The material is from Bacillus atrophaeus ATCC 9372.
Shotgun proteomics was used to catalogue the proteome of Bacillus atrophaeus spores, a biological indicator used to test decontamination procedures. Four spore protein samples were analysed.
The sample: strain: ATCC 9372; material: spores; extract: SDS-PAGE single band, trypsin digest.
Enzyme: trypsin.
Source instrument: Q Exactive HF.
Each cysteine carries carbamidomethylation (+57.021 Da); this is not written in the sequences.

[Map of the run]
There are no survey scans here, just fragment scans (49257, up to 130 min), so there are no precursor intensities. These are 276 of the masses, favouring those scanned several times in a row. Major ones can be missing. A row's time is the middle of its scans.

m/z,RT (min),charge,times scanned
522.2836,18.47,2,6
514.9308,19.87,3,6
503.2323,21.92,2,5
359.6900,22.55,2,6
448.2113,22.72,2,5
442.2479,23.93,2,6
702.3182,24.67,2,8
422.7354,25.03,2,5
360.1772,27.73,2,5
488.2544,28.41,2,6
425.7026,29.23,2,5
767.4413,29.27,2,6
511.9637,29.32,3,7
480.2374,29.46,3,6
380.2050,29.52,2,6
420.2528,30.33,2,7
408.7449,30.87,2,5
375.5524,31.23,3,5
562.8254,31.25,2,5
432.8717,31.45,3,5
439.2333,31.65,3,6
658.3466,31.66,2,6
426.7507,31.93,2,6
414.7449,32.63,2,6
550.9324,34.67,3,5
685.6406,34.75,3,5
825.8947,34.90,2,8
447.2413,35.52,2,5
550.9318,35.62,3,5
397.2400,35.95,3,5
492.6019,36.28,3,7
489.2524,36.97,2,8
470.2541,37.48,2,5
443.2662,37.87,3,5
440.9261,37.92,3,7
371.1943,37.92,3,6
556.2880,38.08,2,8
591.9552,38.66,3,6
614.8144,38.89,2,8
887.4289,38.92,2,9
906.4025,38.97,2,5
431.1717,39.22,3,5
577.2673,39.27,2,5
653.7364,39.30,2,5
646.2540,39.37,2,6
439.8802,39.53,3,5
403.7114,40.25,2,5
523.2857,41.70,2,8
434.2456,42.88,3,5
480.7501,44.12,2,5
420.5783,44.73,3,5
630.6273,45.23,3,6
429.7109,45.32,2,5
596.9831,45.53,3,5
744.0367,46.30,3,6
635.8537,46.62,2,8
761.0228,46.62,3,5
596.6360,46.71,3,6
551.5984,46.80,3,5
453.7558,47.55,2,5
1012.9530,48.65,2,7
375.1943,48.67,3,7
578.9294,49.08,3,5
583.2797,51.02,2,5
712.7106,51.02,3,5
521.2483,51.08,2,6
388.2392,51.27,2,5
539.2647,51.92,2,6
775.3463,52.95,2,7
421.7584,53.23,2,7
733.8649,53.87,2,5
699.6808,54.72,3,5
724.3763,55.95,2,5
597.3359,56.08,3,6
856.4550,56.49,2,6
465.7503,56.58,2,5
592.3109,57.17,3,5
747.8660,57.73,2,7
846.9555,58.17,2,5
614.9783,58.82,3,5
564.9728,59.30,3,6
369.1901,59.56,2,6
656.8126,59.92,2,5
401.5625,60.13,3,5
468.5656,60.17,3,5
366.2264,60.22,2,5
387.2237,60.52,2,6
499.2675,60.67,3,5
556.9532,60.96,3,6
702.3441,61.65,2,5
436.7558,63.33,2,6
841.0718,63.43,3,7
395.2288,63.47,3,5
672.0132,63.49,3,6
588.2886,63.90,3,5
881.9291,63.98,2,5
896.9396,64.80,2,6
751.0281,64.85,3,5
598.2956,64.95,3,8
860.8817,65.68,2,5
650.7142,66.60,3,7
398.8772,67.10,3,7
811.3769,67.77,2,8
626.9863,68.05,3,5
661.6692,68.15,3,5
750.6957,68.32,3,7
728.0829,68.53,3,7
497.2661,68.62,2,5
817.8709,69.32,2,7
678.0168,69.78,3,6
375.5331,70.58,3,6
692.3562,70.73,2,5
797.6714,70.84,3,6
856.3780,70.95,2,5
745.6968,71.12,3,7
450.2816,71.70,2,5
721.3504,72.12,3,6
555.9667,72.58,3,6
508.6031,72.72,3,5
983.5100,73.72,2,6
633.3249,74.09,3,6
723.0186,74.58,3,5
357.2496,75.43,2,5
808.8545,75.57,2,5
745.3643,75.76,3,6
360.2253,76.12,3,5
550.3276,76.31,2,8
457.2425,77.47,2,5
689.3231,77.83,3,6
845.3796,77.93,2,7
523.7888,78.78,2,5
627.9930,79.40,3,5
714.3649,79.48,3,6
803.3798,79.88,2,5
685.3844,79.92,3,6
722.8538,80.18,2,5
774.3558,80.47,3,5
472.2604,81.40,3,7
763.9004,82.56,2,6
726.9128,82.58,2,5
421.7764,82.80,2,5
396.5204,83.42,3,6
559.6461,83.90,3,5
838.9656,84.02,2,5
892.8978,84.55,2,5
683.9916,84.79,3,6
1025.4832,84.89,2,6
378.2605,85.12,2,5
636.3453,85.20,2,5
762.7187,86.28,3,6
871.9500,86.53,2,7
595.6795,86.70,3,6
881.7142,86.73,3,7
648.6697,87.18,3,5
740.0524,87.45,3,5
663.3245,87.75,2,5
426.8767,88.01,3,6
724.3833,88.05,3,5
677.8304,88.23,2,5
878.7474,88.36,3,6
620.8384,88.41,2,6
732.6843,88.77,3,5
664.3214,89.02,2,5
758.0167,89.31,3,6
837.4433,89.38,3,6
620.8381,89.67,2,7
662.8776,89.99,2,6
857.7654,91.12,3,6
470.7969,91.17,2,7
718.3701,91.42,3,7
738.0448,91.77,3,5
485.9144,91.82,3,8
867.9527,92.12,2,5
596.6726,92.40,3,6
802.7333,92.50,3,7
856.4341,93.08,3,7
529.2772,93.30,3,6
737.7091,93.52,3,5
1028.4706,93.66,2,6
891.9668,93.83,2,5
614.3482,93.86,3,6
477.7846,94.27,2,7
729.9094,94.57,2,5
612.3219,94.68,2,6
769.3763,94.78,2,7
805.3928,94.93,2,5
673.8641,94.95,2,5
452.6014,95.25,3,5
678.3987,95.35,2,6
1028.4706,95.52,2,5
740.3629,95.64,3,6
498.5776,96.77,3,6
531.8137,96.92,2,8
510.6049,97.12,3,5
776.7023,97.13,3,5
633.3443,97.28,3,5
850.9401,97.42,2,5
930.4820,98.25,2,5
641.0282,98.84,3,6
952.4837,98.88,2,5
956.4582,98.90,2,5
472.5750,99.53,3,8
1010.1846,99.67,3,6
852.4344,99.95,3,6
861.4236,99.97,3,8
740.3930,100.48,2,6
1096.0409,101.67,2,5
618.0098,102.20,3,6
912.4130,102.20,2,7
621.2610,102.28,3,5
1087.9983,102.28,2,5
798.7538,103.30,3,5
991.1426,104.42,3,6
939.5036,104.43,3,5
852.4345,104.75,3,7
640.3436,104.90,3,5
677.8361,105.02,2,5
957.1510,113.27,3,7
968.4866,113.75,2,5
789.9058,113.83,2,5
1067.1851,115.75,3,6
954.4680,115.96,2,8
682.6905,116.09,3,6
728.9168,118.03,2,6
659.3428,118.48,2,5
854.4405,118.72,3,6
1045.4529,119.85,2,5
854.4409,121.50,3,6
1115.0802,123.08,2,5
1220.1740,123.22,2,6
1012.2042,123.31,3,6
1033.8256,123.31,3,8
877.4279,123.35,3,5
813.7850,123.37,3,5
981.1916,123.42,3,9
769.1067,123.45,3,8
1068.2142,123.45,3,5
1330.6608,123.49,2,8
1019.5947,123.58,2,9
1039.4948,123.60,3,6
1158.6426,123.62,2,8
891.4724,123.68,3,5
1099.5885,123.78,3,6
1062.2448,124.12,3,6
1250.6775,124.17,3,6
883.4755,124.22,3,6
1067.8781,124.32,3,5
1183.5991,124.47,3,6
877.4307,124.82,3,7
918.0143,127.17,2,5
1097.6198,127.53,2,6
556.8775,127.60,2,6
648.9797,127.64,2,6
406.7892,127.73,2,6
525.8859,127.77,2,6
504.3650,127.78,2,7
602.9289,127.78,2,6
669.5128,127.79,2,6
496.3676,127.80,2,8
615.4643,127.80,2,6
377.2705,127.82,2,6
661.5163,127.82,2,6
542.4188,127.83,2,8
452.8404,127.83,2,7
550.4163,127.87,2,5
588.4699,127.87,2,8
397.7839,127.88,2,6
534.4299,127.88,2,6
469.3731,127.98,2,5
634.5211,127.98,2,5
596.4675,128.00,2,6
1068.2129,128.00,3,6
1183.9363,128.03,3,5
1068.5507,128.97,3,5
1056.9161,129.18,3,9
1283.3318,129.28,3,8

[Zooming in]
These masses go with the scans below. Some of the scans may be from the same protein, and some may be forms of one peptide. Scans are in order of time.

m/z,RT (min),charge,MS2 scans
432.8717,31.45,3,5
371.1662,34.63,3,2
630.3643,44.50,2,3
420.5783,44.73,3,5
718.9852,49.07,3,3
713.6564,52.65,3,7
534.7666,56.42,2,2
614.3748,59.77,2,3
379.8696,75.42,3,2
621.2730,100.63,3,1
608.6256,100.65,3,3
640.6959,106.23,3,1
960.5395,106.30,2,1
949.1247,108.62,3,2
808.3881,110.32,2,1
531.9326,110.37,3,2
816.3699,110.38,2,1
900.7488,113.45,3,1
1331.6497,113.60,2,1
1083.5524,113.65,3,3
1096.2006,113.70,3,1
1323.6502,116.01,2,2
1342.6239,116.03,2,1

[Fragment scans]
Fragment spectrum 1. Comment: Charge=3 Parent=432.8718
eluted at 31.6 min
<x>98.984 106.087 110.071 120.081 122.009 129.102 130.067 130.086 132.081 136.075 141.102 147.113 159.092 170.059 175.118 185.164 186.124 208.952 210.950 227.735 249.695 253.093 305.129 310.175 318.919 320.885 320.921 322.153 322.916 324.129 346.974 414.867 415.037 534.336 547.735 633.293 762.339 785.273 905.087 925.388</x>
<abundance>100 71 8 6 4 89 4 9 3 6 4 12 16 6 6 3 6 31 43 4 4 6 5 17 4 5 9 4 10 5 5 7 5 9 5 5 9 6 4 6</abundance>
Peak annotations: y1 (147.113), y2 (310.175), y5 (633.293), y6 (762.339), y7 (925.388), b2 (186.124), y1-H2O (129.102), y1-NH3 (130.086), y8-NH3 2+ (547.735), immonium H (110.071), immonium Y (136.075), immonium W (159.092)
Match: GKWYEAHDYK
Match probability: 99%
From: Spore peptidoglycan hydrolase (BATR1942_18690, A0ABN3ZFU9)

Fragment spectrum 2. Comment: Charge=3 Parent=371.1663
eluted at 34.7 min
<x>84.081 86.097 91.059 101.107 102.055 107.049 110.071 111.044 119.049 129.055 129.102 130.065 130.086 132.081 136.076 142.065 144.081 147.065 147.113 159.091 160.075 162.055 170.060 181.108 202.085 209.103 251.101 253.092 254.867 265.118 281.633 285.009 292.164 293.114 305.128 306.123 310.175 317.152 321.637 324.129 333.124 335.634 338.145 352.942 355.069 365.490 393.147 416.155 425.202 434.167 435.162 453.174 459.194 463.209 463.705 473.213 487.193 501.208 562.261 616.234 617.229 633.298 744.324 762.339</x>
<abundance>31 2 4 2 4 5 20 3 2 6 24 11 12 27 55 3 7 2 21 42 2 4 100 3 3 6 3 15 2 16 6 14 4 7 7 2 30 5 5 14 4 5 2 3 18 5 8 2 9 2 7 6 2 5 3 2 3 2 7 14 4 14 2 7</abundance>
Compared with scan 1, the neutral mass is about 185.12 Da lighter. Shared peaks include scan 1's y1, y2, y5 and y6.
Peak annotations: y1 (147.113), y2 (310.175), y3 (425.202), y4 (562.261), y4 2+ (281.633), y5 (633.298), y5 2+ (317.152), y6 (762.339), y7 2+ (463.209), y1-H2O (129.102), y1-NH3 (130.086), y2-H2O (292.164), y6-H2O (744.324), prec-NH3 3+ (365.490), internal AHD (324.129), internal EAH (338.145), internal HDY (416.155), internal EAHD (453.174), internal AHDY (487.193), internal YEAH (501.208), immonium K-NH3 (84.081), immonium K (101.107), immonium E (102.055), immonium H (110.071), immonium Y (136.076), immonium W (159.091)
Match: WYEAHDYK
Match probability: 99%
From: Spore peptidoglycan hydrolase (BATR1942_18690, A0ABN3ZFU9)

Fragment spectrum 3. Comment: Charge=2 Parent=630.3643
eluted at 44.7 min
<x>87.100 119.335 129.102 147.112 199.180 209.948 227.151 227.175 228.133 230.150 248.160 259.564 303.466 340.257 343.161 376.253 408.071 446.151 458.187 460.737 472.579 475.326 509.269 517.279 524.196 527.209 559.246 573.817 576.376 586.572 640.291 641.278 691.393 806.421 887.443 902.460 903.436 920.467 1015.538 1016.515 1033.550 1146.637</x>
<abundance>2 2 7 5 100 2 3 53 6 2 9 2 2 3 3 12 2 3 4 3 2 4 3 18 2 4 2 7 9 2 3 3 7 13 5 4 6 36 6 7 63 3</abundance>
Peak annotations: y1 (147.112), y2 (248.160), y3 (376.253), y4 (475.326), y5 (576.376), y6 (691.393), y7 (806.421), y8 (920.467), y8 2+ (460.737), y9 (1033.550), y9 2+ (517.279), y10 (1146.637), y10 2+ (573.817), b2 (227.175), b3 (340.257), y1-H2O (129.102), y2-H2O (230.150), y8-H2O (902.460), y8-NH3 (903.436), y9-H2O (1015.538), y9-NH3 (1016.515), a2 (199.180), internal LN (228.133), internal LND (343.161), internal NDDT (446.151), internal LNDD (458.187)
Match: IILNDDTVKTK
Match probability: 99%
From: Spore peptidoglycan hydrolase (BATR1942_18690, A0ABN3ZFU9)

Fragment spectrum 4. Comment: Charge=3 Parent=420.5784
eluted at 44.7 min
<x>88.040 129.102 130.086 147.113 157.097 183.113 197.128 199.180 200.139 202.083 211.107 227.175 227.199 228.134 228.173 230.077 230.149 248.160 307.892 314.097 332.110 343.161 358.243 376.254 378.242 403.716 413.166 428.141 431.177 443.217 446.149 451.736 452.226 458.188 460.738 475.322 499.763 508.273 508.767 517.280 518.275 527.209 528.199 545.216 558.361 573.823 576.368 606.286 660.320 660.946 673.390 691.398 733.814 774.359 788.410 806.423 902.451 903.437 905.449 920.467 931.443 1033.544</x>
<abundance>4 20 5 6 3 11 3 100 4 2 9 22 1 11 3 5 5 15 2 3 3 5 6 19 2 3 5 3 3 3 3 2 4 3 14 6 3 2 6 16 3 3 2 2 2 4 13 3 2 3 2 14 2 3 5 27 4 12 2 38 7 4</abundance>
Same neutral mass as scan 3, in a different charge state and at about the same time. Recurring here: that scan's y5, y6, y7, y8, y8 2+, y9, y9 2+ and y10 2+.
Peak annotations: y1 (147.113), y2 (248.160), y3 (376.254), y4 (475.322), y5 (576.368), y6 (691.398), y7 (806.423), y7 2+ (403.716), y8 (920.467), y8 2+ (460.738), y9 (1033.544), y9 2+ (517.280), y10 2+ (573.823), b2 (227.175), y1-H2O (129.102), y1-NH3 (130.086), y2-H2O (230.149), y3-H2O (358.243), y5-H2O (558.361), y6-H2O (673.390), y7-H2O (788.410), y8-H2O (902.451), y8-NH3 (903.437), y8-H2O 2+ (451.736), y8-NH3 2+ (452.226), y9-H2O 2+ (508.273), y9-NH3 2+ (508.767), a2 (199.180), internal LN-CO (200.139), internal ND-CO (202.083), internal LN (228.134), internal ND (230.077), internal DDT-H2O (314.097), internal DDT (332.110), internal LND (343.161), internal DDTV (431.177), internal NDDT (446.149), internal LNDD (458.188), immonium D (88.040)
Match: IILNDDTVKTK
Match probability: 99%
From: Spore peptidoglycan hydrolase (BATR1942_18690, A0ABN3ZFU9)

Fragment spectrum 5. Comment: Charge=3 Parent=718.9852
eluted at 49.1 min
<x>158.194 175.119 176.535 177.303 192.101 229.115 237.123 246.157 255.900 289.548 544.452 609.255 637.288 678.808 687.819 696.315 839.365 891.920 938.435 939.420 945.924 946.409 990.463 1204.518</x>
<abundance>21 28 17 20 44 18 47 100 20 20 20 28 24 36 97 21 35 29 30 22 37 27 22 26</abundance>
Peak annotations: y1 (175.119), y2 (246.157), y5 (637.288), y6 (839.365), y7 (938.435), y9 (1204.518), y15 2+ (945.924), b10 2+ (609.255), b15-H2O 2+ (946.409), a2 (237.123)
Match: YTDSNNKQHEVW[Oxidation]FEDAR
Match probability: 40%
From: Spore peptidoglycan hydrolase (BATR1942_18690, A0ABN3ZFU9), if the peptide is right

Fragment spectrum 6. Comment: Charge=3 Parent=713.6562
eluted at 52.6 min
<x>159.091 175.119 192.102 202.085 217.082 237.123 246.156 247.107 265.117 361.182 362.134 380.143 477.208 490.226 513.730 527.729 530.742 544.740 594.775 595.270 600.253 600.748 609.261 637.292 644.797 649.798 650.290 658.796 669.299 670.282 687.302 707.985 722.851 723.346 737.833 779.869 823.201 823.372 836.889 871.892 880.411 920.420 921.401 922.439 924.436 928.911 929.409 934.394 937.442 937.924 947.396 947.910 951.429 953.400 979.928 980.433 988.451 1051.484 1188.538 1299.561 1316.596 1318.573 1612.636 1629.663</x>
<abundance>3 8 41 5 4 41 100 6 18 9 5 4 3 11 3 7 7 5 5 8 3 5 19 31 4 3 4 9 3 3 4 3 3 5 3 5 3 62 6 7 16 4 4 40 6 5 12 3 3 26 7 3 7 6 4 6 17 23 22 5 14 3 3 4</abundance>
Peak annotations: y1 (175.119), y2 (246.156), y3 (361.182), y4 (490.226), y5 (637.292), y7 (922.439), y8 (1051.484), y9 (1188.538), y9 2+ (594.775), y11 2+ (722.851), y12 2+ (779.869), y13 2+ (836.889), y14 2+ (880.411), y15 2+ (937.924), y16 2+ (988.451), b2 (265.117), b3 (380.143), b9 2+ (544.740), b10 2+ (609.261), b11 (1316.596), b11 2+ (658.796), b15 2+ (947.396), y14-NH3 2+ (871.892), y15-H2O 2+ (928.911), y15-NH3 2+ (929.409), y16-NH3 2+ (979.928), b2-H2O (247.107), b3-H2O (362.134), b8-NH3 (934.394), b10-H2O 2+ (600.253), b10-NH3 2+ (600.748), b11-NH3 (1299.561), b11-H2O 2+ (649.798), b11-NH3 2+ (650.290), a2 (237.123), prec-NH3 3+ (707.985), internal TD (217.082), immonium W (159.091), y16-NH3 2+ isotope (980.433)
Match: YTDSNNKQHEVWFEDAR
Match probability: 99%
From: Spore peptidoglycan hydrolase (BATR1942_18690, A0ABN3ZFU9)

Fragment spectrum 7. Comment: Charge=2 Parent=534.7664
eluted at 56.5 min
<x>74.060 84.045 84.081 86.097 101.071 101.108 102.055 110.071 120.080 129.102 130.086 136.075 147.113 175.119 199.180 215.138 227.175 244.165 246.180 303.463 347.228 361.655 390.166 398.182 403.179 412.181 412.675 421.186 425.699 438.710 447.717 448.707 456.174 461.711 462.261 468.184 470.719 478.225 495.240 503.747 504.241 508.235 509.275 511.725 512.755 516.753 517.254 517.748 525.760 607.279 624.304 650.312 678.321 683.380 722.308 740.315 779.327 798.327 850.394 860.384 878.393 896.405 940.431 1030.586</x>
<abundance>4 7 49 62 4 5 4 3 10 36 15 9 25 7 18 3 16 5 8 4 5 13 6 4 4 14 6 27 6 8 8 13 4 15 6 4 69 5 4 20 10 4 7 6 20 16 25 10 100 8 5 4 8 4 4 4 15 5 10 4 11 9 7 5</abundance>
Compared with scan 4, the neutral mass is about 191.20 Da lighter. The peaks in common include that scan's b2 and y1. Shifted by that mass, divided by the ion's charge: that scan's y10 2+ to 478.225 (y8 2+ here).
Peak annotations: y1 (147.113), y2 (246.180), y3 (347.228), y4 (462.261), y8 2+ (478.225), b2 (227.175), b5 (607.279), b6 (722.308), y1-H2O (129.102), y1-NH3 (130.086), y7-H2O 2+ (412.675), a2 (199.180), prec-H2O 2+ (525.760), immonium T (74.060), immonium K-NH3 (84.081), immonium L/I (86.097), immonium K (101.108)
Match: IILNDDTVK, carrying a calcium ion in place of two protons (+37.947 Da) at an undetermined site
Match probability: 75%
From: Spore peptidoglycan hydrolase (BATR1942_18690, A0ABN3ZFU9), if the peptide is right

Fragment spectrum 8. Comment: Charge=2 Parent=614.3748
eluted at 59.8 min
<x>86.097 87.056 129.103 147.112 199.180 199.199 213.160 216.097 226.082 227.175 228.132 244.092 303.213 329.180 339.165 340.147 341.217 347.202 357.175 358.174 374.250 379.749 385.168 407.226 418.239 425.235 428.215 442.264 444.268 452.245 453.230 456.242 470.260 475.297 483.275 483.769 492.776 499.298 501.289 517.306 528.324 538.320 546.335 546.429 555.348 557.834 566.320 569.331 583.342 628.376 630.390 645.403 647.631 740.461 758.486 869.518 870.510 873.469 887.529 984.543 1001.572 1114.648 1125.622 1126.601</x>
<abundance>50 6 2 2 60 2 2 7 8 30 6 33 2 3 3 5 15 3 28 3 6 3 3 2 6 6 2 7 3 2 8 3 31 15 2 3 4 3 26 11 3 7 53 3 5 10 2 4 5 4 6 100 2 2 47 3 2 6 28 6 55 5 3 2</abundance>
Peak annotations: y1 (147.112), y2 (303.213), y3 (374.250), y4 (475.297), y5 (546.335), y6 (645.403), y7 (758.486), y7 2+ (379.749), y8 (887.529), y8 2+ (444.268), y9 (1001.572), y9 2+ (501.289), y10 (1114.648), y10 2+ (557.834), b2 (227.175), b3 (341.217), b4 (470.260), b5 (583.342), y1-H2O (129.103), y5-H2O (528.324), y6-NH3 (628.376), y8-H2O (869.518), y8-NH3 (870.510), y9-NH3 (984.543), y9-NH3 2+ (492.776), b4-H2O (452.245), b4-NH3 (453.230), b5-NH3 (566.320), a2 (199.180), a4 (442.264), a5 (555.348), internal IV (213.160), internal NE-CO (216.097), internal NE-H2O (226.082), internal LN (228.132), internal NE (244.092), internal LNE-H2O (339.165), internal LNE (357.175), internal NEIV (456.242), immonium L/I (86.097), immonium N (87.056)
Match: LLNEIVATARK
Match probability: 99%
From: Spore peptidoglycan hydrolase (BATR1942_18690, A0ABN3ZFU9)

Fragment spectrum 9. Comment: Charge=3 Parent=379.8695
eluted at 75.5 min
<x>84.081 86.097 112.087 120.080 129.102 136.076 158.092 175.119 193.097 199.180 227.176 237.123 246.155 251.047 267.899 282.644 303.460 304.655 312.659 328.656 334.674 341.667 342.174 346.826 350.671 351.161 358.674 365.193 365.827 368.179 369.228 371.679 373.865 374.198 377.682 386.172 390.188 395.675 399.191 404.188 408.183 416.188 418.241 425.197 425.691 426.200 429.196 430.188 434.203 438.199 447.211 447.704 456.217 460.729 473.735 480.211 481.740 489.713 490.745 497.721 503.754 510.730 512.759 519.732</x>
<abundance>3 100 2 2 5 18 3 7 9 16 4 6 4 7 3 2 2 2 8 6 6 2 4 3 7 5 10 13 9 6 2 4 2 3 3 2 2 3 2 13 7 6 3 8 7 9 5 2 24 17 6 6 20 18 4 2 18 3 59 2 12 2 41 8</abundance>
Compared with scan 8, the neutral mass is about 90.15 Da lighter. Shared peaks include that scan's b2. Moved by the same mass, divided by the ion's charge: scan 8's y8 2+ to 399.191 (y7 2+ here), y9 2+ to 456.217 (y8 2+ here), y10 2+ to 512.759 (y9 2+ here).
Peak annotations: y1 (175.119), y2 (246.155), y4 (418.241), y7 2+ (399.191), y8 2+ (456.217), y9 2+ (512.759), y9 3+ (342.174), b2 (227.176), y1-NH3 (158.092), y7-H2O 2+ (390.188), y8-H2O 2+ (447.211), y8-NH3 2+ (447.704), y9-H2O 2+ (503.754), a2 (199.180), prec-H2O 3+ (373.865), prec-NH3 3+ (374.198), immonium L/I (86.097), immonium R-NH3 (112.087)
Match: LLNEIVATAR and a calcium ion in place of two protons (+37.947 Da), position not fixed by the fragments
Match probability: 90%
From: Spore peptidoglycan hydrolase (BATR1942_18690, A0ABN3ZFU9)

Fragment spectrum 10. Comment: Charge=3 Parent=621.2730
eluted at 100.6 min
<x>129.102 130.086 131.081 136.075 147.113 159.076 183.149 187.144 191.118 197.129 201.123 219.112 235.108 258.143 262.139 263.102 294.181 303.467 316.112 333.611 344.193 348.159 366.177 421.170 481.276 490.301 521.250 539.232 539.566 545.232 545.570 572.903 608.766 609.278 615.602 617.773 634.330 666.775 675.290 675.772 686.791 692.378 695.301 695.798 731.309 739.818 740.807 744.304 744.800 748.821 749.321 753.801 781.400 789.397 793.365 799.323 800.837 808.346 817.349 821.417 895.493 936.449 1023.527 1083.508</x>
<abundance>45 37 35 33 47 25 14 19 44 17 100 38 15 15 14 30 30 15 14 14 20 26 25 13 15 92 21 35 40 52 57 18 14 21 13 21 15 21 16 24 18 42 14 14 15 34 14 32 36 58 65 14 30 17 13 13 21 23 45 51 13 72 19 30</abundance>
Peak annotations: y1 (147.113), y2 (262.139), y9 2+ (617.773), y10 2+ (675.290), y11 2+ (748.821), y12 2+ (817.349), y12 3+ (545.232), b3 (366.177), b12 2+ (800.837), y1-H2O (129.102), y1-NH3 (130.086), y9-H2O 2+ (608.766), y10-NH3 2+ (666.775), y11-H2O 2+ (739.818), y12-H2O 2+ (808.346), a2 (201.123), prec-NH3 3+ (615.602), immonium Y (136.075), y12 3+ isotope (545.570), y11 2+ isotope (749.321)
Match: DIHFDFEYLRPEDK and a calcium ion in place of two protons (+37.947 Da), position not fixed by the fragments
Match probability: 40%
From: Spore peptidoglycan hydrolase (BATR1942_18690, A0ABN3ZFU9), if the peptide is right

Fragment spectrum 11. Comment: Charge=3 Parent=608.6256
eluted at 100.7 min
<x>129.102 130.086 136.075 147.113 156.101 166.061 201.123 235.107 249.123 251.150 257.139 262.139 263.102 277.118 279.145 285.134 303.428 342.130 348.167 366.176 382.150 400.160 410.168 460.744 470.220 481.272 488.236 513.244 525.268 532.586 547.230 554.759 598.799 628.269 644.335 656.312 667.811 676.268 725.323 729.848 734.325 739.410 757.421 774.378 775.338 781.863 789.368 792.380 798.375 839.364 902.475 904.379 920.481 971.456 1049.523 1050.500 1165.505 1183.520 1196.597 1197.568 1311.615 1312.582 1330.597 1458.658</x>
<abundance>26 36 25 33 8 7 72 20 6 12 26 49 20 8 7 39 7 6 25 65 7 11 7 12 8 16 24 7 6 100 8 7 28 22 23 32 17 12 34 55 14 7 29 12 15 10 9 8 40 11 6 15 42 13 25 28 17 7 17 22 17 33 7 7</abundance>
Peak annotations: y1 (147.113), y2 (262.139), y4 (488.236), y5 (644.335), y6 (757.421), y7 (920.481), y7 2+ (460.744), y8 (1049.523), y8 2+ (525.268), y9 (1196.597), y9 2+ (598.799), y10 (1311.615), y10 2+ (656.312), y11 2+ (729.848), y12 2+ (798.375), y12 3+ (532.586), b3 (366.176), b4 (513.244), b5 (628.269), b6 (775.338), b7 (904.379), b12 2+ (781.863), y1-H2O (129.102), y1-NH3 (130.086), y4-H2O (470.220), y6-H2O (739.410), y7-H2O (902.475), y12-H2O 2+ (789.368), b3-H2O (348.167), a2 (201.123), internal FD-CO (235.107), internal FE-CO (249.123), internal IH (251.150), internal HF-CO (257.139), internal FD (263.102), internal FE (277.118), internal HF (285.134), internal PED (342.130), internal HFD (400.160), internal FDF (410.168), internal HFDF (547.230), immonium Y (136.075)
Match: DIHFDFEYLRPEDK
Match probability: 99%
From: Spore peptidoglycan hydrolase (BATR1942_18690, A0ABN3ZFU9)

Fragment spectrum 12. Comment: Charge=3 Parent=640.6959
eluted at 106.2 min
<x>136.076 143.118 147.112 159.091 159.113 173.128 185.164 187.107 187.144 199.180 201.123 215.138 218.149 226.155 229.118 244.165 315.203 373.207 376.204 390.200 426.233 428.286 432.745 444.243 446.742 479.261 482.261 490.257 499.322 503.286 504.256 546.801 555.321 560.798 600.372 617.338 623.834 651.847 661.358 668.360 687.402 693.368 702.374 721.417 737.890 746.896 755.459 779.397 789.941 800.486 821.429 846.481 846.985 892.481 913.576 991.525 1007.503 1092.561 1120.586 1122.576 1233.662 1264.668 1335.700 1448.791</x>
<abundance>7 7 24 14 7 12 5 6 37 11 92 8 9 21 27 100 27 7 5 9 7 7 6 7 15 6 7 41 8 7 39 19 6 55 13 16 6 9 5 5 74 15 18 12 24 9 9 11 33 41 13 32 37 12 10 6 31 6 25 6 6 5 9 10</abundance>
Peak annotations: y1 (147.112), y2 (244.165), y3 (315.203), y4 (428.286), y5 (499.322), y6 (600.372), y7 (687.402), y8 (800.486), y9 (913.576), y13 2+ (721.417), y14 2+ (789.941), y15 2+ (846.481), b2 (229.118), b4 (479.261), b7 (821.429), b8 (1007.503), b8 2+ (504.256), b9 (1120.586), b9 2+ (560.798), b10 (1233.662), b10 2+ (617.338), b13 2+ (746.896), y2-H2O (226.155), b11-H2O 2+ (651.847), b12-H2O 2+ (702.374), b13-H2O 2+ (737.890), a2 (201.123), internal ISTA (373.207), immonium W (159.091), y15 2+ isotope (846.985)
Match: DILHREGWLISTALAPK
Match probability: 99%
From: Spore peptidoglycan hydrolase (BATR1942_18690, A0ABN3ZFU9)

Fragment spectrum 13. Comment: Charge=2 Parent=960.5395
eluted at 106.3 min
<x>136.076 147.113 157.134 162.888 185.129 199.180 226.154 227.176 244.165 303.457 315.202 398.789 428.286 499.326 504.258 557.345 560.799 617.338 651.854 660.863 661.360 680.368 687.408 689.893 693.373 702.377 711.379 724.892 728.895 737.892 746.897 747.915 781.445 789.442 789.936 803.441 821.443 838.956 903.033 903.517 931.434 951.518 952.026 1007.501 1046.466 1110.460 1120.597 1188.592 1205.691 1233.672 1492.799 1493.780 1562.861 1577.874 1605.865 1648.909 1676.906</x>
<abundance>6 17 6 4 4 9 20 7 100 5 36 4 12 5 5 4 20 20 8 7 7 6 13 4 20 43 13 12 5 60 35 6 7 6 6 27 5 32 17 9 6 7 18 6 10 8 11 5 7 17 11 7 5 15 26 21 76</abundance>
Same neutral mass as scan 12, in a different charge state and at about the same time. The peaks in common include that scan's b13 2+, y1, y2, y3, y4, y5, y7 and y14 2+.
Peak annotations: y1 (147.113), y2 (244.165), y3 (315.202), y4 (428.286), y5 (499.326), y7 (687.408), y14 2+ (789.936), y16 2+ (903.033), b8 (1007.501), b8 2+ (504.258), b9 (1120.597), b9 2+ (560.799), b10 (1233.672), b10 2+ (617.338), b11 2+ (660.863), b12 2+ (711.379), b13 (1492.799), b13 2+ (746.897), b14 (1605.865), b14 2+ (803.441), b15 (1676.906), b15 2+ (838.956), y2-H2O (226.154), b11-H2O 2+ (651.854), b12-H2O 2+ (702.377), b13-H2O 2+ (737.892), a14 (1577.874), a15 (1648.909), prec-H2O 2+ (951.518), prec-NH3 2+ (952.026), internal AL-CO (157.134), internal AL (185.129), internal IL-CO (199.180), internal IL (227.176), b11 2+ isotope (661.360)
Match: DILHREGWLISTALAPK
Match probability: 99%
From: Spore peptidoglycan hydrolase (BATR1942_18690, A0ABN3ZFU9)

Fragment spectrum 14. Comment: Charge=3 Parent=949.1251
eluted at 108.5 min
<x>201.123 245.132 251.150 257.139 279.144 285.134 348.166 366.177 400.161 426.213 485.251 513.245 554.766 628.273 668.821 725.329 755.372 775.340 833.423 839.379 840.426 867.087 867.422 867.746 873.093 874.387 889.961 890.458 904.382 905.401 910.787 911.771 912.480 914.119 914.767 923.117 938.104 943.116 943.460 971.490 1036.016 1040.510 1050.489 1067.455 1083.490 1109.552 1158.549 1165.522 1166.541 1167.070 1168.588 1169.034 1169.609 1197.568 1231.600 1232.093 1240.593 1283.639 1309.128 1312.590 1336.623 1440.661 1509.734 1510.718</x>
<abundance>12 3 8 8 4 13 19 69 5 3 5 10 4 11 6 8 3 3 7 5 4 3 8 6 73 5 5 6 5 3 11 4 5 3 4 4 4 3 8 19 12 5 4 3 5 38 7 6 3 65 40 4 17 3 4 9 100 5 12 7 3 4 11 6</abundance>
Compared with scan 11, this peptide measures about 1021.50 Da heavier. Shared peaks include that scan's b3, b4, b5, b6 and b7. Shifted by that mass, divided by the ion's charge: scan 11's y2 to 1283.639 (y10 here), y4 to 1509.734 (y12 here), y7 2+ to 971.490 (y15 2+ here), y8 2+ to 1036.016 (y16 2+ here), y9 2+ to 1109.552 (y17 2+ here).
Peak annotations: y6 (840.426), y8 (1040.510), y10 (1283.639), y12 (1509.734), y12 2+ (755.372), y13 2+ (833.423), y14 2+ (889.961), y15 2+ (971.490), y16 2+ (1036.016), y17 2+ (1109.552), y18 2+ (1167.070), y19 2+ (1240.593), y20 2+ (1309.128), y20 3+ (873.093), y21 3+ (910.787), b3 (366.177), b4 (513.245), b5 (628.273), b6 (775.340), b7 (904.382), b8 (1067.455), b10 (1336.623), b10 2+ (668.821), b13 2+ (839.379), y18-NH3 2+ (1158.549), y19-H2O 2+ (1231.600), y19-NH3 2+ (1232.093), b3-H2O (348.166), a2 (201.123), a4 (485.251), prec-H2O 3+ (943.116), prec-NH3 3+ (943.460), internal IH (251.150), internal HF-CO (257.139), internal HF (285.134), internal HFD (400.161), y14 2+ isotope (890.458)
Match: DIHFDFEYLRPEDKEAYNQFLR
Match probability: 99%
From: Spore peptidoglycan hydrolase (BATR1942_18690, A0ABN3ZFU9)

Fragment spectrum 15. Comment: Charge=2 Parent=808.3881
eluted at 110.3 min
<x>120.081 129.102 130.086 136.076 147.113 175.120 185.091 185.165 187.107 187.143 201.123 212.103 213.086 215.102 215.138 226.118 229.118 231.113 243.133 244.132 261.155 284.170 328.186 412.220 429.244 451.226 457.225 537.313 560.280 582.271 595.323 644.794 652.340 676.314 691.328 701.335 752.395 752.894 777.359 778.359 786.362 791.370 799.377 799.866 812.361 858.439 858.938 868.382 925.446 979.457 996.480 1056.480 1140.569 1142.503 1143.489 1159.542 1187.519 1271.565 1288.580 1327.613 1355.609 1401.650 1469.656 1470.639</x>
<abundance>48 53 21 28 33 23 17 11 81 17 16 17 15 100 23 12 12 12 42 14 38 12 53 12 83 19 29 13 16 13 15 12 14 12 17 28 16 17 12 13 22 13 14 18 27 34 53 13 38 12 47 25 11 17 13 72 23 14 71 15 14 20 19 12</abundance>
Peak annotations: y1 (147.113), y2 (261.155), y4 (429.244), y5 (560.280), y7 (812.361), y8 (925.446), y9 (996.480), y10 (1159.542), y11 (1288.580), y11 2+ (644.794), y12 (1401.650), y12 2+ (701.335), b2 (215.102), b3 (328.186), b4 (457.225), b6 (691.328), b9 (1056.480), b10 (1187.519), b12 (1355.609), b13 (1469.656), y1-H2O (129.102), y1-NH3 (130.086), y2-NH3 (244.132), y4-NH3 (412.220), y9-NH3 (979.457), y10-NH3 (1142.503), y11-NH3 (1271.565), a2 (187.107), a12 (1327.613), prec-H2O 2+ (799.377), prec-NH3 2+ (799.866), internal LT-CO (187.143), internal LT (215.138), internal IE (243.133), immonium Y (136.076)
Match: DVIEYALTEMPANK and a sodium ion in place of a proton (+21.982 Da), position not fixed by the fragments
Match probability: 90%
From: Spore peptidoglycan hydrolase (BATR1942_18690, A0ABN3ZFU9)

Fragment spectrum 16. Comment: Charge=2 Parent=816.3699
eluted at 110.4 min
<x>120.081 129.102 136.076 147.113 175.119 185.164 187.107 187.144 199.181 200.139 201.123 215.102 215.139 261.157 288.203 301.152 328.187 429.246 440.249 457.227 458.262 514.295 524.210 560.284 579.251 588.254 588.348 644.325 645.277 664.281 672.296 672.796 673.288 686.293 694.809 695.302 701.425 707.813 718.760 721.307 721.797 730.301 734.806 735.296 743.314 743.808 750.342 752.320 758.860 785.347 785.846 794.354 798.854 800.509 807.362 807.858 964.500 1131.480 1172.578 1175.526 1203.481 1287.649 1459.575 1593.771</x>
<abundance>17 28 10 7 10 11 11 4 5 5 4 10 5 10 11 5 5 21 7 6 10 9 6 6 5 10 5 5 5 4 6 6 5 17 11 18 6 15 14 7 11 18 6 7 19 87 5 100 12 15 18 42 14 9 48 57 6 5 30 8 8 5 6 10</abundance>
Against scan 15, the neutral mass is about 15.96 Da heavier. The peaks in common include scan 15's b2, b3, b4, y1, y2, y4 and y5. Moved by the same mass: that scan's b10 to 1203.481, y10 to 1175.526.
Peak annotations: y1 (147.113), y2 (261.157), y4 (429.246), y5 (560.284), y10 (1175.526), y10 2+ (588.254), y13 2+ (758.860), b2 (215.102), b3 (328.187), b4 (457.227), b10 (1203.481), y1-H2O (129.102), y10-H2O 2+ (579.251), y13-NH3 2+ (750.342), a2 (187.107), prec-H2O 2+ (807.362), prec-NH3 2+ (807.858), immonium Y (136.076)
Match: DVIEYALTEMPANK with a calcium ion in place of two protons (+37.947 Da); the site is not settled
Match probability: 90%
From: Spore peptidoglycan hydrolase (BATR1942_18690, A0ABN3ZFU9)

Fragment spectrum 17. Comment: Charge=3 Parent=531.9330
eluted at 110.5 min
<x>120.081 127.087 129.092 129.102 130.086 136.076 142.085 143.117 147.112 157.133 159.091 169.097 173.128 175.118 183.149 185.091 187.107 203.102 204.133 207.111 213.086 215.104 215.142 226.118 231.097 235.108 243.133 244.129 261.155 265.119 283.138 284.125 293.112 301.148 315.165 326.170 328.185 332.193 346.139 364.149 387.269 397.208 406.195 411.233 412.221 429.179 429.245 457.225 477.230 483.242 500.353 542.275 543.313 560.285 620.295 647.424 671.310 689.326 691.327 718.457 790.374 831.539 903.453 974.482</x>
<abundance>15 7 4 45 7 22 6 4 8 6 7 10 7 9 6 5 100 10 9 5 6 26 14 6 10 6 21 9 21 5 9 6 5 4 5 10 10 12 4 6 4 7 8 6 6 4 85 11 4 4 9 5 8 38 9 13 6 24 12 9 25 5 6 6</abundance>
Against scan 15, the neutral mass is about 21.98 Da lighter. The peaks in common include scan 15's b2, b3, b4, b6, y1, y2, y4 and y5. Shifted by that mass: scan 15's y7 to 790.374, y8 to 903.453.
Peak annotations: y1 (147.112), y2 (261.155), y3 (332.193), y4 (429.245), y5 (560.285), y6 (689.326), y7 (790.374), y8 (903.453), b2 (215.104), b3 (328.185), b4 (457.225), b5 (620.295), b6 (691.327), y1-H2O (129.102), y1-NH3 (130.086), y2-NH3 (244.129), y3-NH3 (315.165), y4-H2O (411.233), y4-NH3 (412.221), y6-H2O (671.310), a2 (187.107), internal PA (169.097), internal TE-CO (203.102), internal YA-CO (207.111), internal TE-H2O (213.086), internal TE (231.097), internal YA (235.108), internal IE (243.133), internal EY-CO (265.119), internal PAN (283.138), internal EY (293.112), internal EYA-H2O (346.139), internal EYA (364.149), internal IEY (406.195), internal EMPA (429.179), internal IEYA (477.230), immonium Y (136.076)
Match: DVIEYALTEMPANK
Match probability: 99%
From: Spore peptidoglycan hydrolase (BATR1942_18690, A0ABN3ZFU9)

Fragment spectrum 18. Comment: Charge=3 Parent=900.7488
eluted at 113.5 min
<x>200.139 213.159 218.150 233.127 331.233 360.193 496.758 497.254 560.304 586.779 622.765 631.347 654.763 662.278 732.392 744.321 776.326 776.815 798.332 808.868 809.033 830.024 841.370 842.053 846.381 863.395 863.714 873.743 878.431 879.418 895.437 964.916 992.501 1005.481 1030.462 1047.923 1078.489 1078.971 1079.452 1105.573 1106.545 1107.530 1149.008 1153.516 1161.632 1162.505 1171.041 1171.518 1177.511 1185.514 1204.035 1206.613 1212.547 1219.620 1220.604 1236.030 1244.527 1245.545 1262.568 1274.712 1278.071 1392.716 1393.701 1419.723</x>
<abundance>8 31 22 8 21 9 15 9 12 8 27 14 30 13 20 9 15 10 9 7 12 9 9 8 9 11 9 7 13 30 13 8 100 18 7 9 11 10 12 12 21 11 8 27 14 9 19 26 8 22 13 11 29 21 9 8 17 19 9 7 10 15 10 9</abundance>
Peak annotations: y2 (218.150), y3 (331.233), y6 (560.304), y7 (631.347), y8 (732.392), y9 (895.437), y10 2+ (496.758), y11 (1105.573), y12 (1206.613), y13 (1392.716), y17 2+ (964.916), y19 2+ (1078.489), y21 2+ (1171.041), y22 2+ (1244.527), b2 (213.159), b3 (360.193), b9 (992.501), y2-H2O (200.139), y9-NH3 (878.431), y15-NH3 2+ (846.381), y21-NH3 2+ (1162.505), y22-CH4SO 2+ (1212.547), y22-NH3 2+ (1236.030), prec-CH4SO 3+ (879.418)
Match: IVM[Oxidation]GQNLYGYDWTLPYTAGGDLAK, carrying a calcium ion in place of two protons (+37.947 Da) at an undetermined site
Match probability: 90%
From: Spore peptidoglycan hydrolase (BATR1942_18690, A0ABN3ZFU9)

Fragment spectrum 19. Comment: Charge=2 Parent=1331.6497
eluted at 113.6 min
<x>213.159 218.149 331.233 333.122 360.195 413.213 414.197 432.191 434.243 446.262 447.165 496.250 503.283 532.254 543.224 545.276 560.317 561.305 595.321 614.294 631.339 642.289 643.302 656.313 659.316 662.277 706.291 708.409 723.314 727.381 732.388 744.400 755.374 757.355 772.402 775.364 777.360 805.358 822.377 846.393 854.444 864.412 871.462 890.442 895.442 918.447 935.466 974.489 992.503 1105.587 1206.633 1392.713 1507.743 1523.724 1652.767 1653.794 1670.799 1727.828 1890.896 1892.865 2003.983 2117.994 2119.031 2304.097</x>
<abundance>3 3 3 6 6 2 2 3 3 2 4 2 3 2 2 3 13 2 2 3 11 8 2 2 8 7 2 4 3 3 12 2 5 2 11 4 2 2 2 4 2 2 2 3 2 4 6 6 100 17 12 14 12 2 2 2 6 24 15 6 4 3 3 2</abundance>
Compared with scan 18, this peptide measures about 37.94 Da lighter. Shared peaks include scan 18's y2, y3, y7, y8, y9, y11, y12 and y13.
Peak annotations: y2 (218.149), y3 (331.233), y4 (446.262), y5 (503.283), y7 (631.339), y8 (732.388), y9 (895.442), y11 (1105.587), y12 (1206.633), y13 (1392.713), y14 (1507.743), y16 (1727.828), y16 2+ (864.412), y17 (1890.896), y18 (2003.983), y19 (2117.994), b2 (213.159), b3 (360.195), b5 (545.276), b6 (659.316), b7 (772.402), b8 (935.466), b14 (1670.799), b6-CH4SO (595.321), b6-NH3 (642.289), b7-NH3 (755.374), b8-CH4SO (871.462), b8-NH3 (918.447), b9-H2O (974.489), b14-H2O (1652.767), internal M[Oxidation]GQ (333.122), internal GQNL (413.213), internal VM[Oxidation]GQ (432.191), internal M[Oxidation]GQN (447.165)
Match: IVM[Oxidation]GQNLYGYDWTLPYTAGGDLAK
Match probability: 99%
From: Spore peptidoglycan hydrolase (BATR1942_18690, A0ABN3ZFU9)

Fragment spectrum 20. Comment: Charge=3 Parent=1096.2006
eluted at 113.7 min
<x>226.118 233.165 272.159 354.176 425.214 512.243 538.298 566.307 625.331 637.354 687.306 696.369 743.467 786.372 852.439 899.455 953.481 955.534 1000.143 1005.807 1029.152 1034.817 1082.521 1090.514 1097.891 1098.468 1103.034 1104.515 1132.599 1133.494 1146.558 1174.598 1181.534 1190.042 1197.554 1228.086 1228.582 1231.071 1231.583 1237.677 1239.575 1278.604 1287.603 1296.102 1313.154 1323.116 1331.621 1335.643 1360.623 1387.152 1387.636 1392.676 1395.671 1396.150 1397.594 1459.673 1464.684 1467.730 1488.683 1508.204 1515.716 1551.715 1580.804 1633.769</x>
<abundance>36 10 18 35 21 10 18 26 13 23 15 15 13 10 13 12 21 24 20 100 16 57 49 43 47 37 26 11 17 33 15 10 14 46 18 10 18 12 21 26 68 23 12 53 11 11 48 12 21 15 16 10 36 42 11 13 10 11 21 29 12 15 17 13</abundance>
Peak annotations: no ion series assigned
Match: no reliable match

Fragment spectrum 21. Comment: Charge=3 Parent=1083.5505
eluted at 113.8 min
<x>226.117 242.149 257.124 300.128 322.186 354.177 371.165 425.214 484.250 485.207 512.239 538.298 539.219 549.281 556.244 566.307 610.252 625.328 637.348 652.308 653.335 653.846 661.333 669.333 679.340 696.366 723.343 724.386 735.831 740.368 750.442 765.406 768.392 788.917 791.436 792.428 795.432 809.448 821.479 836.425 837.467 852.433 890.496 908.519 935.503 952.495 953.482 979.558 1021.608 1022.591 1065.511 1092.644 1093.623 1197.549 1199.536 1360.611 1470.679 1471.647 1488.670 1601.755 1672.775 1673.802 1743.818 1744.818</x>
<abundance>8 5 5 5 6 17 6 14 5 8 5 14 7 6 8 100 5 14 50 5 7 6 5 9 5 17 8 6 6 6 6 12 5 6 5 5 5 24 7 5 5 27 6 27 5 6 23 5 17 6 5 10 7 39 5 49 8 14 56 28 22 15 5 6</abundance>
Peak annotations: y2 (322.186), y4 (566.307), y5 (637.348), y6 (765.406), y7 (852.433), y8 (953.482), y10 (1197.549), y11 (1360.611), y12 (1488.670), y13 (1601.755), y15 (1743.818), b6 (625.328), b7 (696.366), b8 (809.448), b9 (908.519), b10 (1021.608), b11 (1092.644), y4-NH3 (549.281), y12-NH3 (1471.647), y12-H2O 2+ (735.831), b7-NH3 (679.340), b8-H2O (791.436), b8-NH3 (792.428), internal PQ (226.117), internal IQ (242.149), internal QQ (257.124), internal GQN (300.128), internal PQQ (354.177), internal AGQN (371.165), internal PQQA (425.214), internal PQQAI (538.298), y15 isotope (1744.818)
Match: ALSPQQAIVLAGQNNAAIQYDETSQAPFFR
Match probability: 99%
From: Spore peptidoglycan hydrolase (BATR1942_18690, A0ABN3ZFU9)

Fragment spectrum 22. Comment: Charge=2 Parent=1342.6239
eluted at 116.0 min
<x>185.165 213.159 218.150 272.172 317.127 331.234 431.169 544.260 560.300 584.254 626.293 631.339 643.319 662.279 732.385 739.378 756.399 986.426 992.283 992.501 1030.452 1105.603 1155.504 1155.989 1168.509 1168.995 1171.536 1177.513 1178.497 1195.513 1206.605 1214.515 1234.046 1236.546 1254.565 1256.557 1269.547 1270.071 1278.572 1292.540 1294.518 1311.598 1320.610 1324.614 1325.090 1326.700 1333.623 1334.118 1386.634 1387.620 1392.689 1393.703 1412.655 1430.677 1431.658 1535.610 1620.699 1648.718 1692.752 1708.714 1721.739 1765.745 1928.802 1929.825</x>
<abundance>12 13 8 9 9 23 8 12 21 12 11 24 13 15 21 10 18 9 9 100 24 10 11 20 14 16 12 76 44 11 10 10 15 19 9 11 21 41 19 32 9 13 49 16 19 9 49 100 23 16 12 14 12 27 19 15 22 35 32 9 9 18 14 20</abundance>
Compared with scan 18, the neutral mass is about 15.99 Da lighter. Recurring here: that scan's b2, y2, y3, y6, y7, y8 and y13. Shifted by that mass, divided by the ion's charge: that scan's y22 2+ to 1236.546.
Peak annotations: y2 (218.150), y3 (331.234), y6 (560.300), y7 (631.339), y8 (732.385), y10 (992.501), y11 (1105.603), y13 (1392.689), y16 (1765.745), y17 (1928.802), y22 2+ (1236.546), b2 (213.159), b6 (643.319), b7 (756.399), b11 (1292.540), b14 (1692.752), b6-NH3 (626.293), b7-NH3 (739.378), a2 (185.165), prec-H2O 2+ (1333.623), prec-NH3 2+ (1334.118), internal MGQ (317.127), internal MGQN (431.169), y13 isotope (1393.703)
Match: IVMGQNLYGYDWTLPYTAGGDLAK with a calcium ion in place of two protons (+37.947 Da); the site is not settled
Match probability: 90%
From: Spore peptidoglycan hydrolase (BATR1942_18690, A0ABN3ZFU9)

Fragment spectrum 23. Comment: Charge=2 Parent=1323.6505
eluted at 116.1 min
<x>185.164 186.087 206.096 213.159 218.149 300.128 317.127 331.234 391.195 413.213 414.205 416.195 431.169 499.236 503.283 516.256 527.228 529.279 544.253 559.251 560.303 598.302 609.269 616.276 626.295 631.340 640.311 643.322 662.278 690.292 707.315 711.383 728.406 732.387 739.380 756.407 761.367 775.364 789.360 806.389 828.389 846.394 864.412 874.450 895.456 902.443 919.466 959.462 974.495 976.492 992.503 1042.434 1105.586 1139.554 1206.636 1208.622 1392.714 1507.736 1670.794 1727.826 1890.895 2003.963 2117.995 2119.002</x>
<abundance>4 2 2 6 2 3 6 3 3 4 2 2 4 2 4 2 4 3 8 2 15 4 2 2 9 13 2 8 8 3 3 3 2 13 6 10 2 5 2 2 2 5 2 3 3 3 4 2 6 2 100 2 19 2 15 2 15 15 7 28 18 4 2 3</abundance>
Against scan 19, the neutral mass is about 16.00 Da lighter. Recurring here: that scan's y12, y13, y14, y16, y16 2+, y17, y18 and y19. Moved by the same mass: scan 19's b5 to 529.279, b6 to 643.322, b7 to 756.407, b8 to 919.466.
Peak annotations: y2 (218.149), y3 (331.234), y5 (503.283), y6 (560.303), y7 (631.340), y8 (732.387), y9 (895.456), y10 (992.503), y11 (1105.586), y12 (1206.636), y13 (1392.714), y14 (1507.736), y15 (1670.794), y16 (1727.826), y16 2+ (864.412), y17 (1890.895), y18 (2003.963), y19 (2117.995), b2 (213.159), b5 (529.279), b6 (643.322), b7 (756.407), b8 (919.466), b9 (976.492), b10 (1139.554), y10-H2O (974.495), b6-NH3 (626.295), b7-NH3 (739.380), b8-NH3 (902.443), b9-NH3 (959.462), a2 (185.164), a7 (728.406), internal GQ (186.087), internal GQN (300.128), internal MGQ (317.127), internal NLY (391.195), internal GQNL (413.213), internal VMGQ (416.195), internal MGQN (431.169), y19 isotope (2119.002)
Match: IVMGQNLYGYDWTLPYTAGGDLAK
Match probability: 99%
From: Spore peptidoglycan hydrolase (BATR1942_18690, A0ABN3ZFU9)

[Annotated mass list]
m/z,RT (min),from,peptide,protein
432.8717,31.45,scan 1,GKWYEAHDYK,Spore peptidoglycan hydrolase (A0ABN3ZFU9)
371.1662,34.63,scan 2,WYEAHDYK,Spore peptidoglycan hydrolase (A0ABN3ZFU9)
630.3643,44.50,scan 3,IILNDDTVKTK,Spore peptidoglycan hydrolase (A0ABN3ZFU9)
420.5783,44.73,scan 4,IILNDDTVKTK,Spore peptidoglycan hydrolase (A0ABN3ZFU9)
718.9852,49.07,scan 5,YTDSNNKQHEVW[Oxidation]FEDAR (only a guess),"Spore peptidoglycan hydrolase (A0ABN3ZFU9), if the peptide is right"
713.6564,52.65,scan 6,YTDSNNKQHEVWFEDAR,Spore peptidoglycan hydrolase (A0ABN3ZFU9)
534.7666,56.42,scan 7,"IILNDDTVK, carrying a calcium ion in place of two protons (+37.947 Da) at an undetermined site (uncertain)","Spore peptidoglycan hydrolase (A0ABN3ZFU9), if the peptide is right"
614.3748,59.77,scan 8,LLNEIVATARK,Spore peptidoglycan hydrolase (A0ABN3ZFU9)
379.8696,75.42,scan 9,"LLNEIVATAR and a calcium ion in place of two protons (+37.947 Da), position not fixed by the fragments",Spore peptidoglycan hydrolase (A0ABN3ZFU9)
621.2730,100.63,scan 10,"DIHFDFEYLRPEDK, carrying a calcium ion in place of two protons (+37.947 Da) at an undetermined site (only a guess)","Spore peptidoglycan hydrolase (A0ABN3ZFU9), if the peptide is right"
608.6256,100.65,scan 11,DIHFDFEYLRPEDK,Spore peptidoglycan hydrolase (A0ABN3ZFU9)
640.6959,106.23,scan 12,DILHREGWLISTALAPK,Spore peptidoglycan hydrolase (A0ABN3ZFU9)
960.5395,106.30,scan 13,DILHREGWLISTALAPK,Spore peptidoglycan hydrolase (A0ABN3ZFU9)
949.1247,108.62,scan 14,DIHFDFEYLRPEDKEAYNQFLR,Spore peptidoglycan hydrolase (A0ABN3ZFU9)
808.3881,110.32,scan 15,DVIEYALTEMPANK with a sodium ion in place of a proton (+21.982 Da); the site is not settled,Spore peptidoglycan hydrolase (A0ABN3ZFU9)
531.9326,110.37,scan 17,DVIEYALTEMPANK,Spore peptidoglycan hydrolase (A0ABN3ZFU9)
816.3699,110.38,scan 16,DVIEYALTEMPANK with a calcium ion in place of two protons (+37.947 Da) (unlocalised),Spore peptidoglycan hydrolase (A0ABN3ZFU9)
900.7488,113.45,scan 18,IVM[Oxidation]GQNLYGYDWTLPYTAGGDLAK with a calcium ion in place of two protons (+37.947 Da) (unlocalised),Spore peptidoglycan hydrolase (A0ABN3ZFU9)
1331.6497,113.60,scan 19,IVM[Oxidation]GQNLYGYDWTLPYTAGGDLAK,Spore peptidoglycan hydrolase (A0ABN3ZFU9)
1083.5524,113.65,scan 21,ALSPQQAIVLAGQNNAAIQYDETSQAPFFR,Spore peptidoglycan hydrolase (A0ABN3ZFU9)
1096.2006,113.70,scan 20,unknown,-
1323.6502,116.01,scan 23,IVMGQNLYGYDWTLPYTAGGDLAK,Spore peptidoglycan hydrolase (A0ABN3ZFU9)
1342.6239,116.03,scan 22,IVMGQNLYGYDWTLPYTAGGDLAK with a calcium ion in place of two protons (+37.947 Da); the site is not settled,Spore peptidoglycan hydrolase (A0ABN3ZFU9)

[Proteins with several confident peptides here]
- Scans 1, 2, 3, 4, 6, 8, 9, 11, 12, 13, 14, 15, 16, 17, 18, 19, 21, 22 and 23: 12 peptides of Spore peptidoglycan hydrolase (BATR1942_18690, A0ABN3ZFU9). These scans cover residues 180-201, 206-227, 231-247, 254-263 and 297-381 of its 426 residues. Scans 5, 7 and 10 may belong here too.